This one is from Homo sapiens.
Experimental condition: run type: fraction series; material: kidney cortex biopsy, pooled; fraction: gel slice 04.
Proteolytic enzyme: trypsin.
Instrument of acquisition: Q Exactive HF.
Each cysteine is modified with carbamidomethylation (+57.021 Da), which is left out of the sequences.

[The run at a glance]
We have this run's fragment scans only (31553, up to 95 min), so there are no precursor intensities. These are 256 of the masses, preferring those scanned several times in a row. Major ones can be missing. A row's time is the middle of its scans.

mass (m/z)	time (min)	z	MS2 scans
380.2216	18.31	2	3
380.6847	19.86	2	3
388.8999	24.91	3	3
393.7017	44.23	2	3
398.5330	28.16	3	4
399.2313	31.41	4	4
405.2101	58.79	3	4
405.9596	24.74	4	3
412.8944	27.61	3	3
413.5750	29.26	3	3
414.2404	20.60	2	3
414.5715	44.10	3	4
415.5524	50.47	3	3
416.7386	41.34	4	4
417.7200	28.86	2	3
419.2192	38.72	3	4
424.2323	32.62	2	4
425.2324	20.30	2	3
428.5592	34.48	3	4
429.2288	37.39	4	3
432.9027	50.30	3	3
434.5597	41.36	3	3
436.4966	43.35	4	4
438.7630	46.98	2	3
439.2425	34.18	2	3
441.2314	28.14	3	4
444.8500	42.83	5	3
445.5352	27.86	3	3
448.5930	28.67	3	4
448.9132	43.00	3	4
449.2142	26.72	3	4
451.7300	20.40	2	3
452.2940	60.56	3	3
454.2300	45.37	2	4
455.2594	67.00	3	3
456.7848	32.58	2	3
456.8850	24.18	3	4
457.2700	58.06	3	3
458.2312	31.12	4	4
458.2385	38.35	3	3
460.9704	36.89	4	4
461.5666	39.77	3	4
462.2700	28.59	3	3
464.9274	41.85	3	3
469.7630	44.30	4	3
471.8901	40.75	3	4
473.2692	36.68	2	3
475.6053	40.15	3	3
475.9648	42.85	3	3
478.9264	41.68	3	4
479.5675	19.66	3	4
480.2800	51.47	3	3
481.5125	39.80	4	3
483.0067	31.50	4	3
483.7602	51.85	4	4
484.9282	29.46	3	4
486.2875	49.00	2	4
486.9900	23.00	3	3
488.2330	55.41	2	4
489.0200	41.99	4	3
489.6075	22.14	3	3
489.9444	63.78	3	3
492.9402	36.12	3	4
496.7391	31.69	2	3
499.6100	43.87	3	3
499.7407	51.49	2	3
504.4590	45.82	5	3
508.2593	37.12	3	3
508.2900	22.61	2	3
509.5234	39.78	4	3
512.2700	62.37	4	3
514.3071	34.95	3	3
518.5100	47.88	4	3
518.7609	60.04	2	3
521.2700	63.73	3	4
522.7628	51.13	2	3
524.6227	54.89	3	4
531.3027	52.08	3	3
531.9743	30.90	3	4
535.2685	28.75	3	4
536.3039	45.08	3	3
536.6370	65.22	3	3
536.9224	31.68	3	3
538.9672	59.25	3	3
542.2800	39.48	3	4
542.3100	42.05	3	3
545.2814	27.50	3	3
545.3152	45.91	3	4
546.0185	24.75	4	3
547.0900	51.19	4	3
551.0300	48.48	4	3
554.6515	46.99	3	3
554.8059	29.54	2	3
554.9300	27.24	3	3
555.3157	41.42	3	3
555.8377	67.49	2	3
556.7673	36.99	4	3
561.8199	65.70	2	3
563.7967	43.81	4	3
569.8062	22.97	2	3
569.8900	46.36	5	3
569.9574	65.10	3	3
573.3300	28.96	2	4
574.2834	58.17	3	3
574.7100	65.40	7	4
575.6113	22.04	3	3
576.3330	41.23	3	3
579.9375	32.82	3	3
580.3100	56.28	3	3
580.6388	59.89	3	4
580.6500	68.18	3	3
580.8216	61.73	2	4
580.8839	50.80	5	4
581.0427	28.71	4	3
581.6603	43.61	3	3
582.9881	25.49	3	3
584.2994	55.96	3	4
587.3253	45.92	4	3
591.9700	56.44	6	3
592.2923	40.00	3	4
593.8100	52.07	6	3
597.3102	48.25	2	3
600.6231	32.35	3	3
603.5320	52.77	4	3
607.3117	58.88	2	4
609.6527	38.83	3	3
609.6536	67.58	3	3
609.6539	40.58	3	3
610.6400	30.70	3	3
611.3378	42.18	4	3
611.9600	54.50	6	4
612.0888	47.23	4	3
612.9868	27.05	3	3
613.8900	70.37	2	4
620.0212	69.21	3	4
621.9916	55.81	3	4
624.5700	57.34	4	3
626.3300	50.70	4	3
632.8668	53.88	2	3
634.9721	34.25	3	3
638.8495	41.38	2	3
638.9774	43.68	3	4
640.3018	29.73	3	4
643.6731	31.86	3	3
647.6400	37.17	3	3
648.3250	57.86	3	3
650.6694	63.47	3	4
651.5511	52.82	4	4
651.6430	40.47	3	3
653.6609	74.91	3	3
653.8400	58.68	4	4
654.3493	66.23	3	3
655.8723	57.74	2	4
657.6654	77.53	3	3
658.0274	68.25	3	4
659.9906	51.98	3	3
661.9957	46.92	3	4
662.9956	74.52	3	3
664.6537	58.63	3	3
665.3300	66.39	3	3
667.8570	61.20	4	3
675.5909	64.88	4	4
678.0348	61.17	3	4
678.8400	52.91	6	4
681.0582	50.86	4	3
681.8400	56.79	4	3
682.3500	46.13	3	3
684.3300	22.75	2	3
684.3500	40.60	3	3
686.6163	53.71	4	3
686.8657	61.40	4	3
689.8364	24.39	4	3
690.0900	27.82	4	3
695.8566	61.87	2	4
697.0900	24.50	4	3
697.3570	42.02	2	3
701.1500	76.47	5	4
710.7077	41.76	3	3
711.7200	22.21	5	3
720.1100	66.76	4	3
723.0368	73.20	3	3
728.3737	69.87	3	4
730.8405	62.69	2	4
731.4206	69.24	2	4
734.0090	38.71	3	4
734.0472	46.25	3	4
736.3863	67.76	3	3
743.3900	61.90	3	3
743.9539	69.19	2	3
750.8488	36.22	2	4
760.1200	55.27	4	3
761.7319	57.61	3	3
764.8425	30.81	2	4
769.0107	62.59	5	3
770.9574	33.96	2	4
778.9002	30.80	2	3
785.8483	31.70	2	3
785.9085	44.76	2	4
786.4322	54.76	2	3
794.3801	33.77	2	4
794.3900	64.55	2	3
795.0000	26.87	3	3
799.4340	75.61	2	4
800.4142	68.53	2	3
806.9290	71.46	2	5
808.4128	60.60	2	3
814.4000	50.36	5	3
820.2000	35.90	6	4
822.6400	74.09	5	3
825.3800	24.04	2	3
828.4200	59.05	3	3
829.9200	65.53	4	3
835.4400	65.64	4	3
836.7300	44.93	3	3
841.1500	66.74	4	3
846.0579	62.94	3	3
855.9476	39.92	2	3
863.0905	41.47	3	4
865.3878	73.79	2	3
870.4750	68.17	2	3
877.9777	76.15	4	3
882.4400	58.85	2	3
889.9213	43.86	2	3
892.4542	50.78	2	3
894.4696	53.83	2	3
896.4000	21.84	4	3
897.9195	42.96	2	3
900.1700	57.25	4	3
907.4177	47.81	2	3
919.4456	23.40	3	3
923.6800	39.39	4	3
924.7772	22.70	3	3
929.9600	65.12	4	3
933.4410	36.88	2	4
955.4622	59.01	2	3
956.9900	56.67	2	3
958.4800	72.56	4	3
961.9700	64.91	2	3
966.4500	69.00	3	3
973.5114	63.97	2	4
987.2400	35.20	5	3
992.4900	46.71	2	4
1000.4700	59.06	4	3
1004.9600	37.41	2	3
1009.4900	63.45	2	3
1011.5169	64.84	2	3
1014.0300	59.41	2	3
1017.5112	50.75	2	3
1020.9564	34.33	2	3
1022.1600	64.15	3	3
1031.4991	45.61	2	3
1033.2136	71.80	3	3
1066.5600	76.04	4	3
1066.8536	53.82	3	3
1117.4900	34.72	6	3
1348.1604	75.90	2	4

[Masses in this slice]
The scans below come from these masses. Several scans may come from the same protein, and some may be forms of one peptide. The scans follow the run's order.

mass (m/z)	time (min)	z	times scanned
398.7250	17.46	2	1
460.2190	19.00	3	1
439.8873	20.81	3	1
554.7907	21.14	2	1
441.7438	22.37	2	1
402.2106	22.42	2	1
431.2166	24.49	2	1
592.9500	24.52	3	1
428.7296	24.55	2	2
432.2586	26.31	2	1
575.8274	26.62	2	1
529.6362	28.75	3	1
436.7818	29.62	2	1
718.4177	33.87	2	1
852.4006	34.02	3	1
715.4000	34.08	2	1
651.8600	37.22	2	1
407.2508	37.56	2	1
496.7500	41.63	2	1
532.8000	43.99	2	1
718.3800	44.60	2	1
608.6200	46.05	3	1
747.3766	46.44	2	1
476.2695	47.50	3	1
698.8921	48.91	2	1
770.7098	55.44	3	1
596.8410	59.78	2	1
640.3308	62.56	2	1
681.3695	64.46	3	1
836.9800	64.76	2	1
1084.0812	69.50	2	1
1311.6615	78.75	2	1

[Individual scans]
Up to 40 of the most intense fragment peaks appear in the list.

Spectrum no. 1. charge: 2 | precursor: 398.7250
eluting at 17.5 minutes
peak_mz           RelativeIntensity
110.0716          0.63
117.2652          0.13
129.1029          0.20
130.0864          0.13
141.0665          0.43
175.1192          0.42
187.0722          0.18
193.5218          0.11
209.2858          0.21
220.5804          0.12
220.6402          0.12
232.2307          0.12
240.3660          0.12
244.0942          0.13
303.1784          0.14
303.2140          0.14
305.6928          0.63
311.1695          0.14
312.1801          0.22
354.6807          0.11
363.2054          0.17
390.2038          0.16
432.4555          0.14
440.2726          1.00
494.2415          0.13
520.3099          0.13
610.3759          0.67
Best candidate: ADGIHRK (95%)
Fragment assignments: 110.0716 -> immonium H, 129.1029 -> y(1)-H2O, 130.0864 -> y(1)-NH3, 187.0722 -> b(2), 244.0942 -> b(3), 303.2140 -> y(2), 305.6928 -> y(5)²⁺, 363.2054 -> y(6)²⁺, 390.2038 -> parent-NH3²⁺, 440.2726 -> y(3), 494.2415 -> b(5), 610.3759 -> y(5)

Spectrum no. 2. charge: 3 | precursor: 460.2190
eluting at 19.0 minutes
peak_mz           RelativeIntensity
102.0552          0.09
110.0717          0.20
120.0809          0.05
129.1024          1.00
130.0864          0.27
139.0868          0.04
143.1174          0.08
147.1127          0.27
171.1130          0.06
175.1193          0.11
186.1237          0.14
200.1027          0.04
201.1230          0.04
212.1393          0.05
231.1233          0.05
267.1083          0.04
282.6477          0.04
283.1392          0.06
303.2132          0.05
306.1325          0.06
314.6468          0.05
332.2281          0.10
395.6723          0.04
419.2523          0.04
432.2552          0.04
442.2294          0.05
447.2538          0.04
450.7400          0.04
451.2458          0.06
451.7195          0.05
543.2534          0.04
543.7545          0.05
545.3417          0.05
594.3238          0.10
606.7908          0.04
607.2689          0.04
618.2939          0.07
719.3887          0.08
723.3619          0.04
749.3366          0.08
Best candidate: M[Oxidation]KENHEFDGKK (99%)
Fragment assignments: 102.0552 -> immonium E, 110.0717 -> immonium H, 120.0809 -> immonium F, 129.1024 -> y(1)-H2O, 130.0864 -> y(1)-NH3, 147.1127 -> y(1), 212.1393 -> b(2)-CH4SO, 332.2281 -> y(3), 447.2538 -> y(4), 543.2534 -> y(9)-H2O²⁺, 543.7545 -> y(9)-H2O²⁺ isotope, 594.3238 -> y(5), 723.3619 -> y(6)

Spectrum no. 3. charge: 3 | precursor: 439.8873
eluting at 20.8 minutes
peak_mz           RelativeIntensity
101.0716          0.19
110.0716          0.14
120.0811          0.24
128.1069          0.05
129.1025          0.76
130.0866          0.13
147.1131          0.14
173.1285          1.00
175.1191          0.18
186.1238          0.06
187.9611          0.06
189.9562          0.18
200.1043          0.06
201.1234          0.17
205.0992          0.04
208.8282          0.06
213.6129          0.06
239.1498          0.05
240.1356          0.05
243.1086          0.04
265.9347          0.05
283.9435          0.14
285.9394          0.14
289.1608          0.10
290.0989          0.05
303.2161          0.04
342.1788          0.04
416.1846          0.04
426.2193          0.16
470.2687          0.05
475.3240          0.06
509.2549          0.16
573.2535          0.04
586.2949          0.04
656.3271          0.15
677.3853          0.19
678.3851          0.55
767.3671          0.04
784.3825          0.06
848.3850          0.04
Best candidate: KQNVQFM[Oxidation]HNR (99%)
Fragment assignments: 101.0716 -> immonium Q, 110.0716 -> immonium H, 175.1191 -> y(1), 205.0992 -> y(3)-NH3²⁺, 213.6129 -> y(3)²⁺, 239.1498 -> b(2)-H2O, 240.1356 -> b(2)-NH3, 289.1608 -> y(2), 342.1788 -> internal-QNV, 416.1846 -> y(6)-NH3²⁺, 426.2193 -> y(3), 470.2687 -> b(4), 509.2549 -> y(4)-CH4SO, 573.2535 -> y(4), 656.3271 -> y(5)-CH4SO, 784.3825 -> y(6)-CH4SO, 848.3850 -> y(6)

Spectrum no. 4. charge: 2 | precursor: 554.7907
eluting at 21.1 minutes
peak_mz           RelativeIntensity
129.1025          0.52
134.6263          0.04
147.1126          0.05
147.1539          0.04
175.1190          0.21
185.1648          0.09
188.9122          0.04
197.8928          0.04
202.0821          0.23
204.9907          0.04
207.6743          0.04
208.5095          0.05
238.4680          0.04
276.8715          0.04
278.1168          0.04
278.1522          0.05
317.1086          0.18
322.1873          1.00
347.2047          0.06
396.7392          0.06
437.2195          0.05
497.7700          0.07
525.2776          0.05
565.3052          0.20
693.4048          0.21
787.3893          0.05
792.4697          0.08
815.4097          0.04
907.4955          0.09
Best candidate: NSDVKKDFR (99%)
Fragment assignments: 175.1190 -> y(1), 202.0821 -> b(2), 317.1086 -> b(3), 322.1873 -> y(2), 347.2047 -> y(5)²⁺, 396.7392 -> y(6)²⁺, 437.2195 -> y(3), 497.7700 -> y(8)²⁺, 565.3052 -> y(4), 693.4048 -> y(5), 787.3893 -> b(7), 792.4697 -> y(6), 907.4955 -> y(7)

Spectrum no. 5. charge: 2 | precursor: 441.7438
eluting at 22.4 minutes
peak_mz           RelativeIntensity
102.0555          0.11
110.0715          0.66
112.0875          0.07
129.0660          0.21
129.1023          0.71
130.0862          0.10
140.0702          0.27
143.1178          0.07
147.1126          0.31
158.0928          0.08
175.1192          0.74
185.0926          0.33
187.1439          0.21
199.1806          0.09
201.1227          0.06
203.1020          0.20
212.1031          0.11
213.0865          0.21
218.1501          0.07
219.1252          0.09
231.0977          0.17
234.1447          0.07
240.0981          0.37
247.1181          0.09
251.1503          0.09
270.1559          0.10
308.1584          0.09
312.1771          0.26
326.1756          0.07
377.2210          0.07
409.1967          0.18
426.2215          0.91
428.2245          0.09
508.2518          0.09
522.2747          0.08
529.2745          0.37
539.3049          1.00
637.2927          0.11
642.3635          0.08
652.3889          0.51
Best candidate: ETIINHR (99%)
Fragment assignments: 102.0555 -> a(1), 110.0715 -> immonium H, 112.0875 -> immonium R-NH3, 158.0928 -> y(1)-NH3, 175.1192 -> y(1), 203.1020 -> a(2), 213.0865 -> b(2)-H2O, 231.0977 -> b(2), 270.1559 -> y(4)²⁺, 312.1771 -> y(2), 377.2210 -> y(6)²⁺, 409.1967 -> y(3)-NH3, 426.2215 -> y(3), 522.2747 -> y(4)-NH3, 539.3049 -> y(4), 652.3889 -> y(5)

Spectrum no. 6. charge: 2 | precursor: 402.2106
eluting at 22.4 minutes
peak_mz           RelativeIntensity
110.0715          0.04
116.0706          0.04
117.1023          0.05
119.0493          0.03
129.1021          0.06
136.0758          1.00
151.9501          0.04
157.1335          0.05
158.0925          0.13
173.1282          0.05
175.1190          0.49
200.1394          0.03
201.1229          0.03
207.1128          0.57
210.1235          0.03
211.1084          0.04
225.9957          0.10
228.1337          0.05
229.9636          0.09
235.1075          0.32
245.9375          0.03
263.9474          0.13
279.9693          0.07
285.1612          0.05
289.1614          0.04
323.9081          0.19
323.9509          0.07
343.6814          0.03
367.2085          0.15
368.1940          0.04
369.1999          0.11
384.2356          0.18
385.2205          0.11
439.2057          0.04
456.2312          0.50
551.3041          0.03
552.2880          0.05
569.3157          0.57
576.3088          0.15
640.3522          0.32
Best candidate: YALSGHR (99%)
Fragment assignments: 110.0715 -> immonium H, 136.0758 -> immonium Y, 158.0925 -> y(1)-NH3, 173.1282 -> internal-LS-CO, 175.1190 -> y(1), 201.1229 -> internal-LS, 207.1128 -> a(2), 235.1075 -> b(2), 285.1612 -> y(5)²⁺, 369.1999 -> y(3), 439.2057 -> y(4)-NH3, 456.2312 -> y(4), 551.3041 -> y(5)-H2O, 552.2880 -> y(5)-NH3, 569.3157 -> y(5), 640.3522 -> y(6)

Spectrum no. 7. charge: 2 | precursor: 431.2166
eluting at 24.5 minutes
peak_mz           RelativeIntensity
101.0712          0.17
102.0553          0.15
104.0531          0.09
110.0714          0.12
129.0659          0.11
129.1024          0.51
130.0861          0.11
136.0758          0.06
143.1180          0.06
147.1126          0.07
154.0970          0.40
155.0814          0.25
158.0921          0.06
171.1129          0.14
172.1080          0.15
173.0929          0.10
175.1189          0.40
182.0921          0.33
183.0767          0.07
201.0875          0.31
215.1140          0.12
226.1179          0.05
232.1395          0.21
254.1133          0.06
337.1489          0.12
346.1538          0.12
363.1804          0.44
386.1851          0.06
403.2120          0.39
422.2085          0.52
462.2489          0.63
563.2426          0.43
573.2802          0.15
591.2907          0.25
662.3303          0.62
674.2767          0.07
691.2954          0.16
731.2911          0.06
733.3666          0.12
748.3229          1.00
Best candidate: QAAEVMGR (99%)
Fragment assignments: 101.0712 -> a(1), 102.0553 -> immonium E, 104.0531 -> immonium M, 158.0921 -> y(1)-NH3, 172.1080 -> a(2), 173.0929 -> internal-AE-CO, 175.1189 -> y(1), 182.0921 -> b(2)-H2O, 183.0767 -> b(2)-NH3, 201.0875 -> internal-AE, 215.1140 -> y(2)-NH3, 232.1395 -> y(2), 254.1133 -> b(3)-NH3, 346.1538 -> y(3)-NH3, 363.1804 -> y(3), 422.2085 -> parent-H2O²⁺, 462.2489 -> y(4), 573.2802 -> y(5)-H2O, 591.2907 -> y(5), 662.3303 -> y(6), 733.3666 -> y(7)

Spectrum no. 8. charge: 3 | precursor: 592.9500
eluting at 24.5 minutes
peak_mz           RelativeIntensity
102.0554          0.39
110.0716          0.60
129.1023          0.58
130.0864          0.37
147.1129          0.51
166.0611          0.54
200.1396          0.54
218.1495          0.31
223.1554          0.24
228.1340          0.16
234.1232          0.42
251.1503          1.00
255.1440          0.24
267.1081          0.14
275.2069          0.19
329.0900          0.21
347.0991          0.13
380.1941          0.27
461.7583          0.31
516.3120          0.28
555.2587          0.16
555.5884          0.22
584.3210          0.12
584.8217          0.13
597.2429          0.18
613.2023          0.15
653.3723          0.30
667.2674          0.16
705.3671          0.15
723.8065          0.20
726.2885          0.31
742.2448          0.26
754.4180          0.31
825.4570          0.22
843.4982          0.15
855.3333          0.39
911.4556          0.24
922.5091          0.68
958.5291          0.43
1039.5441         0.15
Best candidate: IHEGCEEPATHNALAK (99%)
Fragment assignments: 102.0554 -> immonium E, 110.0716 -> immonium H, 129.1023 -> y(1)-H2O, 130.0864 -> y(1)-NH3, 147.1129 -> y(1), 200.1396 -> y(2)-H2O, 218.1495 -> y(2), 223.1554 -> a(2), 251.1503 -> b(2), 267.1081 -> internal-HE, 329.0900 -> internal-EGC-H2O, 347.0991 -> internal-EGC, 380.1941 -> b(3), 461.7583 -> y(9)²⁺, 516.3120 -> y(5), 597.2429 -> b(5), 653.3723 -> y(6), 723.8065 -> b(13)²⁺, 726.2885 -> b(6), 754.4180 -> y(7), 825.4570 -> y(8), 855.3333 -> b(7), 922.5091 -> y(9)

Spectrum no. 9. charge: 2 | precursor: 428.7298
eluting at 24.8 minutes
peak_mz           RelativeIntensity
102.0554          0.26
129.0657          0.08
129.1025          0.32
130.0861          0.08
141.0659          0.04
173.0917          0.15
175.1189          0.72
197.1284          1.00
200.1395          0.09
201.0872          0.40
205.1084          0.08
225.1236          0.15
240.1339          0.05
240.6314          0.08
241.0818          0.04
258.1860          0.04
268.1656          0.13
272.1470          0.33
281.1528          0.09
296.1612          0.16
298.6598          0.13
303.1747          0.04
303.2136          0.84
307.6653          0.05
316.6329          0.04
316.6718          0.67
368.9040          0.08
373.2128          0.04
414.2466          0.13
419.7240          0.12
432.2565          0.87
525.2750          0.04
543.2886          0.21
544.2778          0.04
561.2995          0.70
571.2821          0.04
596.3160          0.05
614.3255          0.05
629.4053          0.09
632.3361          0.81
Best candidate: [Gln->pyro-Glu]-QLAEKER (95%)
Fragment assignments: 102.0554 -> immonium E, 173.0917 -> internal-AE-CO, 175.1189 -> y(1), 197.1284 -> a(2), 201.0872 -> internal-AE, 225.1236 -> b(2), 268.1656 -> a(3), 272.1470 -> y(4)-H2O²⁺, 281.1528 -> y(4)²⁺, 296.1612 -> b(3), 307.6653 -> y(5)-H2O²⁺, 316.6718 -> y(5)²⁺, 373.2128 -> y(6)²⁺, 414.2466 -> y(3)-H2O, 419.7240 -> parent-H2O²⁺, 432.2565 -> y(3), 543.2886 -> y(4)-H2O, 544.2778 -> y(4)-NH3, 561.2995 -> y(4), 614.3255 -> y(5)-H2O, 632.3361 -> y(5)

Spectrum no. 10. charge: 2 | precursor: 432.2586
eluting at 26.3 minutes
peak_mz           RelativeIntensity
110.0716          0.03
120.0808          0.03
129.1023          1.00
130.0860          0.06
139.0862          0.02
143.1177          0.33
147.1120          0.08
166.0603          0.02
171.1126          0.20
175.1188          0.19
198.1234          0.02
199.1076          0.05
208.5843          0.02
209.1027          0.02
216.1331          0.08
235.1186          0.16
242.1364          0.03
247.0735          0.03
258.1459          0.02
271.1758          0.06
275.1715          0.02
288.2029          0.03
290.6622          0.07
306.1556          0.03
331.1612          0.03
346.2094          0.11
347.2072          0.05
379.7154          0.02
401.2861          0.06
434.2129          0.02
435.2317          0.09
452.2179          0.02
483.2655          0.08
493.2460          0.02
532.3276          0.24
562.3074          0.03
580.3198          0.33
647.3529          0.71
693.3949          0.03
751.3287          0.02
Best candidate: GLLPHAQK (99%)
Fragment assignments: 110.0716 -> immonium H, 129.1023 -> y(1)-H2O, 130.0860 -> y(1)-NH3, 143.1177 -> a(2), 147.1120 -> y(1), 171.1126 -> b(2), 242.1364 -> y(4)²⁺, 258.1459 -> y(2)-NH3, 275.1715 -> y(2), 290.6622 -> y(5)²⁺, 306.1556 -> internal-PHA, 346.2094 -> y(3), 347.2072 -> y(6)²⁺, 434.2129 -> internal-PHAQ, 483.2655 -> y(4), 580.3198 -> y(5), 693.3949 -> y(6)

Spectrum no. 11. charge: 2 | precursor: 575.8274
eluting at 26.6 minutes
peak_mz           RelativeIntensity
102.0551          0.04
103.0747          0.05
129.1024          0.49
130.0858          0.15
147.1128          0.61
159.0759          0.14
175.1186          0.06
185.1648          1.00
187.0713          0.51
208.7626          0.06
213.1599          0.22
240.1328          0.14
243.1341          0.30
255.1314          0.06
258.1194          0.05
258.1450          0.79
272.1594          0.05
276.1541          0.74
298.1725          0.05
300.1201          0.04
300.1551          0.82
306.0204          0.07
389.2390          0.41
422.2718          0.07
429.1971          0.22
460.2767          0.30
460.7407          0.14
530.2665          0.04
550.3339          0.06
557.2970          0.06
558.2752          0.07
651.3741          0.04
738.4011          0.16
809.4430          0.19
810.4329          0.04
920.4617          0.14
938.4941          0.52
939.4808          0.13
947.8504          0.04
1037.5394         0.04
Best candidate: LVEASTQFKK (99%)
Fragment assignments: 102.0551 -> immonium E, 129.1024 -> y(1)-H2O, 130.0858 -> y(1)-NH3, 147.1128 -> y(1), 185.1648 -> a(2), 213.1599 -> b(2), 300.1551 -> internal-VEA, 422.2718 -> y(3), 460.7407 -> y(8)-H2O²⁺, 550.3339 -> y(4), 651.3741 -> y(5), 738.4011 -> y(6), 809.4430 -> y(7), 920.4617 -> y(8)-H2O, 938.4941 -> y(8), 1037.5394 -> y(9)

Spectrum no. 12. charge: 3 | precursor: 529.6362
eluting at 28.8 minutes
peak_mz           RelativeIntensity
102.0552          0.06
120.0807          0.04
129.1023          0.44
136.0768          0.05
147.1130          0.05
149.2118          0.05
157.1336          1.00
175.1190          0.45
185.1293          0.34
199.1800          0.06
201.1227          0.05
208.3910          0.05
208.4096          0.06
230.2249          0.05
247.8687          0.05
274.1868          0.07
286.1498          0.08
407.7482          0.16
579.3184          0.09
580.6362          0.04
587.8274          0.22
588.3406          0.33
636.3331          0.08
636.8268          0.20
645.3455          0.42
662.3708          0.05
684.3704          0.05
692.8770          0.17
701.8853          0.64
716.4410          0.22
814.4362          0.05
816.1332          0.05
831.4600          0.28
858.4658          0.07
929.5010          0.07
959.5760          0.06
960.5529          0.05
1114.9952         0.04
Best candidate: ALLDNTKDKNTVVR (99%)
Fragment assignments: 157.1336 -> a(2), 175.1190 -> y(1), 185.1293 -> b(2), 201.1227 -> internal-TV, 274.1868 -> y(2), 579.3184 -> y(10)-NH3²⁺, 587.8274 -> y(10)²⁺, 588.3406 -> y(5), 636.3331 -> y(11)-H2O²⁺, 636.8268 -> y(11)-NH3²⁺, 645.3455 -> y(11)²⁺, 692.8770 -> y(12)-H2O²⁺, 701.8853 -> y(12)²⁺, 716.4410 -> y(6), 814.4362 -> y(7)-NH3, 831.4600 -> y(7), 959.5760 -> y(8)

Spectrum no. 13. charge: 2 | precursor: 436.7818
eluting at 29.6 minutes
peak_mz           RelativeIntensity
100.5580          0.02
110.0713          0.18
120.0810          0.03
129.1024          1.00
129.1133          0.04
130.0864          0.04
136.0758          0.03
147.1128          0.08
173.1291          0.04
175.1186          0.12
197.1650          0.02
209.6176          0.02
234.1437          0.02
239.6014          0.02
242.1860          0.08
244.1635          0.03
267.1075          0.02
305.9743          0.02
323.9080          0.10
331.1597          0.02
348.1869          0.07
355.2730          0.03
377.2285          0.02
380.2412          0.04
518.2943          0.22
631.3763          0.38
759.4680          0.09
Best candidate: IKIGLNSK (99%)
Fragment assignments: 129.1024 -> y(1)-H2O, 130.0864 -> y(1)-NH3, 147.1128 -> y(1), 234.1437 -> y(2), 242.1860 -> b(2), 331.1597 -> y(3)-NH3, 348.1869 -> y(3), 355.2730 -> b(3), 380.2412 -> y(7)²⁺, 518.2943 -> y(5), 631.3763 -> y(6), 759.4680 -> y(7)

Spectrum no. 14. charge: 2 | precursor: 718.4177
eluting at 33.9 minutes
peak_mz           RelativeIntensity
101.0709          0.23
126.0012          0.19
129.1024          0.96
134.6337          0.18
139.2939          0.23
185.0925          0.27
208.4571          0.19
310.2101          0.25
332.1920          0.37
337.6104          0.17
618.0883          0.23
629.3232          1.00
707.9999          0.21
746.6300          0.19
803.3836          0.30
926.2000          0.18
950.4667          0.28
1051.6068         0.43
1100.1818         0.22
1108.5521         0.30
Best candidate: KANAPLVIPAEGQK (60%)
Fragment assignments: 101.0709 -> immonium Q, 129.1024 -> y(1)-H2O, 310.2101 -> internal-PLV, 332.1920 -> y(3), 629.3232 -> y(6), 1051.6068 -> y(10)

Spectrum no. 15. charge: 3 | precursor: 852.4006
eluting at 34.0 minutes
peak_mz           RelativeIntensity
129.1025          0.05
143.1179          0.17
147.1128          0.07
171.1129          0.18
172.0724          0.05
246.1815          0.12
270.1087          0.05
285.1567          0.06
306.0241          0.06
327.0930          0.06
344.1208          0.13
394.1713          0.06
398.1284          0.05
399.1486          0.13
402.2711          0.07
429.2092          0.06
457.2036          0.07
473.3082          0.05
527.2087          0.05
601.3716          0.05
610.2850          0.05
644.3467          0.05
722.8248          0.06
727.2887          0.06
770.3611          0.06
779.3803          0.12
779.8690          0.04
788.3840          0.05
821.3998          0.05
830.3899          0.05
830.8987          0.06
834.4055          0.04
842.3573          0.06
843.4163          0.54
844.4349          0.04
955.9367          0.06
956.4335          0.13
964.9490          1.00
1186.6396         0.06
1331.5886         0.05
Best candidate: VANGDGIPGDEQAENKEDDQAGVVK (90%)
Fragment assignments: 129.1025 -> y(1)-H2O, 143.1179 -> a(2), 147.1128 -> y(1), 171.1129 -> b(2), 172.0724 -> internal-NG, 246.1815 -> y(2), 270.1087 -> internal-PGD, 285.1567 -> b(3), 344.1208 -> internal-NGDG, 399.1486 -> internal-PGDE, 402.2711 -> y(4), 429.2092 -> a(5), 457.2036 -> b(5), 473.3082 -> y(5), 527.2087 -> internal-PGDEQ, 601.3716 -> y(6), 610.2850 -> b(7)-NH3, 830.3899 -> y(15)²⁺, 830.8987 -> y(15)²⁺ isotope, 955.9367 -> y(18)-H2O²⁺, 956.4335 -> y(18)-NH3²⁺, 964.9490 -> y(18)²⁺

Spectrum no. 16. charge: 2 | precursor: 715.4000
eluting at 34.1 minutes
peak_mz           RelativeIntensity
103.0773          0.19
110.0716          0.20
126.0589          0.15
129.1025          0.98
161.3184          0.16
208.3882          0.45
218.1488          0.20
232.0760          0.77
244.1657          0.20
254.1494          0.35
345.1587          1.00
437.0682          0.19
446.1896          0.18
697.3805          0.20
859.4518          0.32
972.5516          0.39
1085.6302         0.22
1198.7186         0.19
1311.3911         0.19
Best candidate: ACLILTTQREPK (90%)
Fragment assignments: 129.1025 -> y(1)-H2O, 232.0760 -> b(2), 244.1657 -> y(2), 345.1587 -> b(3), 859.4518 -> y(7), 972.5516 -> y(8), 1085.6302 -> y(9), 1198.7186 -> y(10)

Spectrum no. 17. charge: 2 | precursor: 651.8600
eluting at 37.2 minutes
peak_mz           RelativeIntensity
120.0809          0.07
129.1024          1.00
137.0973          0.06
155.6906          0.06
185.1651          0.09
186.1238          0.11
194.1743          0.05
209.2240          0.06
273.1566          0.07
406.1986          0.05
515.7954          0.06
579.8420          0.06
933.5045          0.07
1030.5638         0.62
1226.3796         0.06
Best candidate: SGKPGPFLLSGSR (75%)
Fragment assignments: 120.0809 -> immonium F, 186.1238 -> internal-GK, 273.1566 -> b(3), 406.1986 -> y(4), 515.7954 -> y(10)²⁺, 579.8420 -> y(11)²⁺, 933.5045 -> y(9), 1030.5638 -> y(10)

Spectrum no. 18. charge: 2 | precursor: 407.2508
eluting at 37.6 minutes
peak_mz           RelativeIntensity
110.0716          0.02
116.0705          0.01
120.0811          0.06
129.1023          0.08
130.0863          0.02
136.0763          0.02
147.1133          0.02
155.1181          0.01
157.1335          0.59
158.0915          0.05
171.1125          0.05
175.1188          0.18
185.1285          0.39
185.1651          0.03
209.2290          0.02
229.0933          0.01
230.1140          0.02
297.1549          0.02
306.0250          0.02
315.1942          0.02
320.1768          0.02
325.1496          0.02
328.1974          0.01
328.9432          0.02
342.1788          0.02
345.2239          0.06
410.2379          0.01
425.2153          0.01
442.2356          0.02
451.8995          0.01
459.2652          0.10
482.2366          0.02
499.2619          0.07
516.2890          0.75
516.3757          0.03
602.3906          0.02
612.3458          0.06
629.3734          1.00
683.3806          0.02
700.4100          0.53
Best candidate: LALGNGLR (99%)
Fragment assignments: 157.1335 -> a(2), 158.0915 -> y(1)-NH3, 171.1125 -> internal-LG, 175.1188 -> y(1), 185.1285 -> b(2), 229.0933 -> internal-GNG, 328.1974 -> y(3)-NH3, 342.1788 -> internal-LGNG, 345.2239 -> y(3), 459.2652 -> y(4), 499.2619 -> y(5)-NH3, 516.2890 -> y(5), 612.3458 -> y(6)-NH3, 629.3734 -> y(6), 683.3806 -> y(7)-NH3, 700.4100 -> y(7)

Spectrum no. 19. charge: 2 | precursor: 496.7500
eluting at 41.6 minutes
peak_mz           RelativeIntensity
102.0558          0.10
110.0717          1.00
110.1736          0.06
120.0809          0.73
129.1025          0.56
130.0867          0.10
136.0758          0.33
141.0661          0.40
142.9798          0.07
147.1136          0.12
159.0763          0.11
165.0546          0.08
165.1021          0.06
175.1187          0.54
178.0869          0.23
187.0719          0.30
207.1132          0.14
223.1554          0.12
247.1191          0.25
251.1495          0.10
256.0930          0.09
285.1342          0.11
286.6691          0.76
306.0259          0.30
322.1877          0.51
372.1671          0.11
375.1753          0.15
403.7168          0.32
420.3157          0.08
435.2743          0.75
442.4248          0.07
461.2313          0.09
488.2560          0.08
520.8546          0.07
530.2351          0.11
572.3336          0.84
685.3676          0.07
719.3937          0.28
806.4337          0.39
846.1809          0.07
Best candidate: ADSFHIFR (99%)
Fragment assignments: 110.0717 -> immonium H, 120.0809 -> immonium F, 159.0763 -> a(2), 175.1187 -> y(1), 187.0719 -> b(2), 223.1554 -> internal-HI-CO, 251.1495 -> internal-HI, 256.0930 -> b(3)-H2O, 285.1342 -> internal-FH, 286.6691 -> y(4)²⁺, 322.1877 -> y(2), 372.1671 -> internal-SFH, 403.7168 -> y(6)²⁺, 435.2743 -> y(3), 461.2313 -> y(7)²⁺, 572.3336 -> y(4), 719.3937 -> y(5), 806.4337 -> y(6)

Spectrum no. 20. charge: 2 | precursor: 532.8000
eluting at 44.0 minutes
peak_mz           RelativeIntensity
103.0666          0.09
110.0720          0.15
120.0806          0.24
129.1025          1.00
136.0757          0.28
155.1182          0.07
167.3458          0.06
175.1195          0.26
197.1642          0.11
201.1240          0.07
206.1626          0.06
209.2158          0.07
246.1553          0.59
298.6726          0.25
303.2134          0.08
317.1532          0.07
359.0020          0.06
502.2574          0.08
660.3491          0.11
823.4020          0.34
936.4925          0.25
Best candidate: KLYWLDAR (99%)
Fragment assignments: 136.0757 -> immonium Y, 175.1195 -> y(1), 246.1553 -> y(2), 660.3491 -> y(5), 823.4020 -> y(6), 936.4925 -> y(7)

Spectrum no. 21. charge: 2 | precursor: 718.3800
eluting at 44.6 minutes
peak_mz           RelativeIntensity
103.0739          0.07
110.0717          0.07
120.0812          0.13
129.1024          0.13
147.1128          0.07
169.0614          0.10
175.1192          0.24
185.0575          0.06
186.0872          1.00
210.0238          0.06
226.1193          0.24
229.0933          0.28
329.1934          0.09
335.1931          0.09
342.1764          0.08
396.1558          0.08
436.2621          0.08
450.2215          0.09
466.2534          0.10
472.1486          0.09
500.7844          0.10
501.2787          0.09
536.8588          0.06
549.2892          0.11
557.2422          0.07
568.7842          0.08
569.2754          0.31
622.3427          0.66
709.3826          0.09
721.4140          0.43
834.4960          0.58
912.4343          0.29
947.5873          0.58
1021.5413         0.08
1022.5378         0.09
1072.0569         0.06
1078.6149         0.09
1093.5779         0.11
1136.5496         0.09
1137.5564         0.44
Best candidate: none found

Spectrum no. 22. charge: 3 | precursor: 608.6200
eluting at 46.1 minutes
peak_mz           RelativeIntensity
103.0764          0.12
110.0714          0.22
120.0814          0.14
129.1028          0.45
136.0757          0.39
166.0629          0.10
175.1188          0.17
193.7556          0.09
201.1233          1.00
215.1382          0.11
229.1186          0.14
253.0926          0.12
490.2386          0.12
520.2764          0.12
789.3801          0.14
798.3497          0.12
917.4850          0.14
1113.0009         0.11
Best candidate: DLYDDHFKAVESMPR at M+1 (90%)
Fragment assignments: 110.0714 -> immonium H, 120.0814 -> immonium F, 136.0757 -> immonium Y, 175.1188 -> y(1), 201.1233 -> a(2), 229.1186 -> b(2), 253.0926 -> internal-DH, 490.2386 -> y(4), 789.3801 -> y(7), 917.4850 -> y(8)

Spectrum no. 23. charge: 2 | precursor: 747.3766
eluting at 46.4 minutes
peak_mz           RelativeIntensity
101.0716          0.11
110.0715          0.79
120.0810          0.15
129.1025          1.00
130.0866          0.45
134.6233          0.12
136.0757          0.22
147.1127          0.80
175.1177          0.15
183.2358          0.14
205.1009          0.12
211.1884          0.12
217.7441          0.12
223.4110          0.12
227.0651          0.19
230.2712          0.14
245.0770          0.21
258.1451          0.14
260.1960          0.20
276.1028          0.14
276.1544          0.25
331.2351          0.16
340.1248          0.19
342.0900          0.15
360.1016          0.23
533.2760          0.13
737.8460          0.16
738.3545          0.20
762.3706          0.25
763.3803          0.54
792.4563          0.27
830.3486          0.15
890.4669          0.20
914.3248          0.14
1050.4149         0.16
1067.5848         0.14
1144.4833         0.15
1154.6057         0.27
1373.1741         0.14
Best candidate: DSHSFQGAYGLALK (99%)
Fragment assignments: 101.0716 -> immonium Q, 110.0715 -> immonium H, 120.0810 -> immonium F, 129.1025 -> y(1)-H2O, 130.0866 -> y(1)-NH3, 136.0757 -> immonium Y, 147.1127 -> y(1), 260.1960 -> y(2), 331.2351 -> y(3), 340.1248 -> b(3), 738.3545 -> parent-H2O²⁺, 792.4563 -> y(8), 830.3486 -> b(8), 1050.4149 -> b(10), 1067.5848 -> y(10), 1154.6057 -> y(11)

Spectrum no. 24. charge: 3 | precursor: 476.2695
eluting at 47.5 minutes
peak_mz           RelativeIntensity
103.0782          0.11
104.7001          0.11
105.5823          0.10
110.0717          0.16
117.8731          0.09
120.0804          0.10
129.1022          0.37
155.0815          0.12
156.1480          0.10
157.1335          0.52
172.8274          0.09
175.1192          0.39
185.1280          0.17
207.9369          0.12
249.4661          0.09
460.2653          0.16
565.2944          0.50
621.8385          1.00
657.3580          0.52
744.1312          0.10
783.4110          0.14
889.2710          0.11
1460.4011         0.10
Best candidate: LALGNGLRGDVWR (90%)
Fragment assignments: 157.1335 -> a(2), 175.1192 -> y(1), 185.1280 -> b(2), 460.2653 -> y(3), 565.2944 -> y(10)²⁺, 621.8385 -> y(11)²⁺, 657.3580 -> y(12)²⁺

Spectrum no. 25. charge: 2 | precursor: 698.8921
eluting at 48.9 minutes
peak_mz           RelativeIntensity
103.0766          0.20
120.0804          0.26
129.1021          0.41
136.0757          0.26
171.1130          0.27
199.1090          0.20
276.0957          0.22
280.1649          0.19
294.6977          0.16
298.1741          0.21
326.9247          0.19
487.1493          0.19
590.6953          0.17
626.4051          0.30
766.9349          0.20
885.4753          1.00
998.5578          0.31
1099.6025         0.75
Best candidate: TPVTLGSDQPLLR (90%)
Fragment assignments: 171.1130 -> a(2), 199.1090 -> b(2), 280.1649 -> b(3)-H2O, 298.1741 -> b(3), 626.4051 -> y(5), 885.4753 -> y(8), 998.5578 -> y(9), 1099.6025 -> y(10)

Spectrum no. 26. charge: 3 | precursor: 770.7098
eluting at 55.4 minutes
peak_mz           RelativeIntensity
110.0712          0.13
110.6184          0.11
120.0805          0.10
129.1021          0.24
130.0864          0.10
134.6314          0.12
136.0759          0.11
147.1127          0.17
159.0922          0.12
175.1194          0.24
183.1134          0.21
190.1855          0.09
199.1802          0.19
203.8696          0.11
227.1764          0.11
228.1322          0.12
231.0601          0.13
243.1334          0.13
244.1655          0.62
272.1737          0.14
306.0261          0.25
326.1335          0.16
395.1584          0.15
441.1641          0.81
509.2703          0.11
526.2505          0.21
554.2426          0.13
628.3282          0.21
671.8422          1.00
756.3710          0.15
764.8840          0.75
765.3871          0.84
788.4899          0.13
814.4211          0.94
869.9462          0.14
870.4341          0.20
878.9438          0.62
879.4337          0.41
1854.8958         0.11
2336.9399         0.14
Best candidate: [Gln->pyro-Glu]-QVDDLEVWSHTNDTIGSVRR (90%)
Fragment assignments: 110.0712 -> immonium H, 159.0922 -> immonium W, 175.1194 -> y(1), 183.1134 -> a(2), 231.0601 -> internal-DD, 243.1334 -> internal-LE, 326.1335 -> b(3), 441.1641 -> b(4), 509.2703 -> y(9)²⁺, 526.2505 -> a(5), 554.2426 -> b(5), 628.3282 -> y(11)²⁺, 671.8422 -> y(12)²⁺, 756.3710 -> y(13)-NH3²⁺, 764.8840 -> y(13)²⁺, 765.3871 -> y(13)²⁺ isotope, 814.4211 -> y(14)²⁺, 869.9462 -> y(15)-H2O²⁺, 870.4341 -> y(15)-NH3²⁺, 878.9438 -> y(15)²⁺

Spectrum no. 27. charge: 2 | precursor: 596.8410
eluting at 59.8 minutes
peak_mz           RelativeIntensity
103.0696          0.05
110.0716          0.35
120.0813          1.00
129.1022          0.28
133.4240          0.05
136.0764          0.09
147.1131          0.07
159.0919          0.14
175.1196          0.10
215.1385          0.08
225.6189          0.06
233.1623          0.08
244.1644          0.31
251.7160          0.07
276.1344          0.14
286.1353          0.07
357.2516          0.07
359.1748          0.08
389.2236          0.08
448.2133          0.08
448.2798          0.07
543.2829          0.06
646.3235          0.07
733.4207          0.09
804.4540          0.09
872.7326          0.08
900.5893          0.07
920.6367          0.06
Best candidate: AGFLAFTQLPK (99%)
Fragment assignments: 120.0813 -> immonium F, 129.1022 -> y(1)-H2O, 147.1131 -> y(1), 244.1644 -> y(2), 276.1344 -> b(3), 357.2516 -> y(3), 389.2236 -> b(4), 733.4207 -> y(6), 804.4540 -> y(7)

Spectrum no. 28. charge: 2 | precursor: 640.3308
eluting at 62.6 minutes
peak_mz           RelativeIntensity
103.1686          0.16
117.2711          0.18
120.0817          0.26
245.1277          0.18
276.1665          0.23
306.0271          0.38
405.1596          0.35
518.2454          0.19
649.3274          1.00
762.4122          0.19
Best candidate: CPFLIPFETR (90%)
Fragment assignments: 120.0817 -> immonium F, 245.1277 -> internal-PF, 276.1665 -> y(2), 405.1596 -> b(3), 518.2454 -> b(4), 649.3274 -> y(5), 762.4122 -> y(6)

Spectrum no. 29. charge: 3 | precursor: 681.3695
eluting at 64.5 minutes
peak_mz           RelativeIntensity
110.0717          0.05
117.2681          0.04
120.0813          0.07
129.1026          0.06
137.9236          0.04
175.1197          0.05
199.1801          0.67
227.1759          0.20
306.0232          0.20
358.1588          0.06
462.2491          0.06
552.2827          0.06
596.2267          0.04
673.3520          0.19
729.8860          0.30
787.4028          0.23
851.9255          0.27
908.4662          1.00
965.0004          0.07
Best candidate: IIIEDLLEATRSPEVGMR (99%)
Fragment assignments: 175.1197 -> y(1), 199.1801 -> a(2), 227.1759 -> b(2), 358.1588 -> internal-IED, 462.2491 -> y(4), 552.2827 -> y(10)²⁺, 673.3520 -> y(12)²⁺, 729.8860 -> y(13)²⁺, 787.4028 -> y(14)²⁺, 851.9255 -> y(15)²⁺, 908.4662 -> y(16)²⁺, 965.0004 -> y(17)²⁺

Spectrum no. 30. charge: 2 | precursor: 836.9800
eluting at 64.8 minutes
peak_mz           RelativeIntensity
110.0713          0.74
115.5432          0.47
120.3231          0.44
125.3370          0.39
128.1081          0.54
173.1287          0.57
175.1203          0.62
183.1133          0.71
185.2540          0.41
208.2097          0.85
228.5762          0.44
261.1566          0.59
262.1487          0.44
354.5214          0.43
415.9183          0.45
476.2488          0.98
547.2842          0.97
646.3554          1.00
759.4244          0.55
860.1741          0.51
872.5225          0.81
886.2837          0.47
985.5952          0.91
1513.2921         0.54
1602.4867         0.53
Best candidate: VTASESLLLLVASQNK (90%)
Fragment assignments: 173.1287 -> a(2), 183.1133 -> b(2)-H2O, 261.1566 -> y(2), 476.2488 -> y(4), 547.2842 -> y(5), 646.3554 -> y(6), 872.5225 -> y(8), 985.5952 -> y(9)

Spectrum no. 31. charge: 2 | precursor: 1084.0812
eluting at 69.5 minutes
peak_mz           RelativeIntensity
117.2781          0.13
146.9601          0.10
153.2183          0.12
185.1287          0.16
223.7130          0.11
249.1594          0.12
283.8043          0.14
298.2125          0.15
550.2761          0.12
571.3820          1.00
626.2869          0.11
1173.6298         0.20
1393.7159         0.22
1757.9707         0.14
Best candidate: ALLYEAIGYSETAVDPTLLK (90%)
Fragment assignments: 185.1287 -> b(2), 298.2125 -> b(3), 571.3820 -> y(5), 1173.6298 -> y(11), 1393.7159 -> y(13)

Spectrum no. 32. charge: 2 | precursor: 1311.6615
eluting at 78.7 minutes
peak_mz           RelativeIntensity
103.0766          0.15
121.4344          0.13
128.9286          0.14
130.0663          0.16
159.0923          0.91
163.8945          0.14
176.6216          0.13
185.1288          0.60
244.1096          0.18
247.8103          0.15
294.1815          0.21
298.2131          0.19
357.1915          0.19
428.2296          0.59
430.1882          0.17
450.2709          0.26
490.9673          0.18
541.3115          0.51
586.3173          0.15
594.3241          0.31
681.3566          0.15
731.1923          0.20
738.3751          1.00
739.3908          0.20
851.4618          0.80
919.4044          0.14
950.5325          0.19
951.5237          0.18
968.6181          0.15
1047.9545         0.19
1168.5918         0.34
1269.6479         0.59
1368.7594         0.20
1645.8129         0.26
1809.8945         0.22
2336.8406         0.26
Best candidate: IAIWGWSYGGYVTSMVLGSGSGVFK (99%)
Fragment assignments: 159.0923 -> immonium W, 185.1288 -> b(2), 244.1096 -> internal-WG, 294.1815 -> y(2), 298.2131 -> b(3), 357.1915 -> internal-IWG, 428.2296 -> internal-AIWG, 430.1882 -> internal-WGW, 450.2709 -> y(4), 541.3115 -> b(5), 594.3241 -> y(6), 681.3566 -> y(7), 738.3751 -> y(8), 851.4618 -> y(9), 950.5325 -> y(10), 1168.5918 -> y(12), 1269.6479 -> y(13), 1645.8129 -> y(17)

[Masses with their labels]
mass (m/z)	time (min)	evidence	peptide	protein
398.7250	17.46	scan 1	ADGIHRK	VPS13A
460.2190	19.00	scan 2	M[Oxidation]KENHEFDGKK	SLC27A2
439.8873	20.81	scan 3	KQNVQFM[Oxidation]HNR	USP9X
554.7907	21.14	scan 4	NSDVKKDFR	AGRN
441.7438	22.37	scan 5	ETIINHR	LRP2
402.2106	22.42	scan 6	YALSGHR	PAFAH1B1
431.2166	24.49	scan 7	QAAEVMGR	GCN1
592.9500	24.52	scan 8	IHEGCEEPATHNALAK	CLTC
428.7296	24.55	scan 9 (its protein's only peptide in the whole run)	[Gln->pyro-Glu]-QLAEKER	HOOK1 (rests on one peptide)
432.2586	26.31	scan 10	GLLPHAQK	MYO7B
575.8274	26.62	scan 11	LVEASTQFKK	SLC12A1
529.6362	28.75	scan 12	ALLDNTKDKNTVVR	GCN1
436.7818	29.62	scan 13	IKIGLNSK	PRPF8
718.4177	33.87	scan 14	KANAPLVIPAEGQK (uncertain)	MYO7B, if the peptide is right
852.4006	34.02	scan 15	VANGDGIPGDEQAENKEDDQAGVVK	SLC12A1
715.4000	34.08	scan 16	ACLILTTQREPK	MTOR
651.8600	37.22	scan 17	SGKPGPFLLSGSR (uncertain)	-
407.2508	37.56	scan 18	LALGNGLR	SLC27A2 (or a close relative)
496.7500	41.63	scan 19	ADSFHIFR	SLC5A1 (or a close relative)
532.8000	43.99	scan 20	KLYWLDAR	LRP2
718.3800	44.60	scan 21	unassigned	-
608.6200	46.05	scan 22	DLYDDHFKAVESMPR at M+1	HECTD1
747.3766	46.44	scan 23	DSHSFQGAYGLALK	TNS2
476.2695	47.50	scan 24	LALGNGLRGDVWR	SLC27A2
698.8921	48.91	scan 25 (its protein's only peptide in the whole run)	TPVTLGSDQPLLR	LAMA1 (rests on one peptide)
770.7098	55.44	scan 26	[Gln->pyro-Glu]-QVDDLEVWSHTNDTIGSVRR	USP9X
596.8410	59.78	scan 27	AGFLAFTQLPK	DNAJC13
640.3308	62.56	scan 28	CPFLIPFETR	HECTD1
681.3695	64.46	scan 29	IIIEDLLEATRSPEVGMR	GCN1
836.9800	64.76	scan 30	VTASESLLLLVASQNK	LRP2
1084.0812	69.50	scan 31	ALLYEAIGYSETAVDPTLLK	VPS13A
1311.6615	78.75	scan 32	IAIWGWSYGGYVTSMVLGSGSGVFK	DPP4

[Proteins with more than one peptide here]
- Scans 1 and 31: 2 peptides of Intermembrane lipid transfer protein VPS13A (VPS13A, Q96RL7). These scans cover residues 464-483 and 2229-2235 of its 3174 residues.
- Scans 2, 18 and 24: 3 peptides of Long-chain fatty acid transport protein 2 (SLC27A2, O14975). These scans cover residues 335-347 and 531-541 of its 620 residues. 1 of the peptides could also come from a close relative.
- Scans 3 and 26: 2 peptides of Ubiquitin carboxyl-terminal hydrolase 9X (USP9X, Q93008). These scans cover residues 898-917 and 1993-2002 of its 2554 residues.
- Scans 5, 20 and 30: 3 peptides of Low-density lipoprotein receptor-related protein 2 (LRP2, P98164). These scans cover residues 1430-1445, 3262-3268 and 3283-3290 of its 4655 residues.
- Scans 7, 12 and 29: 3 peptides of Stalled ribosome sensor GCN1 (GCN1, Q92616). These scans cover residues 1193-1200, 2151-2168 and 2596-2609 of its 2671 residues.
- Scans 11 and 15: 2 peptides of Solute carrier family 12 member 1 (SLC12A1, Q13621). These scans cover residues 152-176 and 895-904 of its 1099 residues.
- Scans 22 and 28: 2 peptides of E3 ubiquitin-protein ligase HECTD1 (HECTD1, Q9ULT8). These scans cover residues 839-853 and 2071-2080 of its 2610 residues.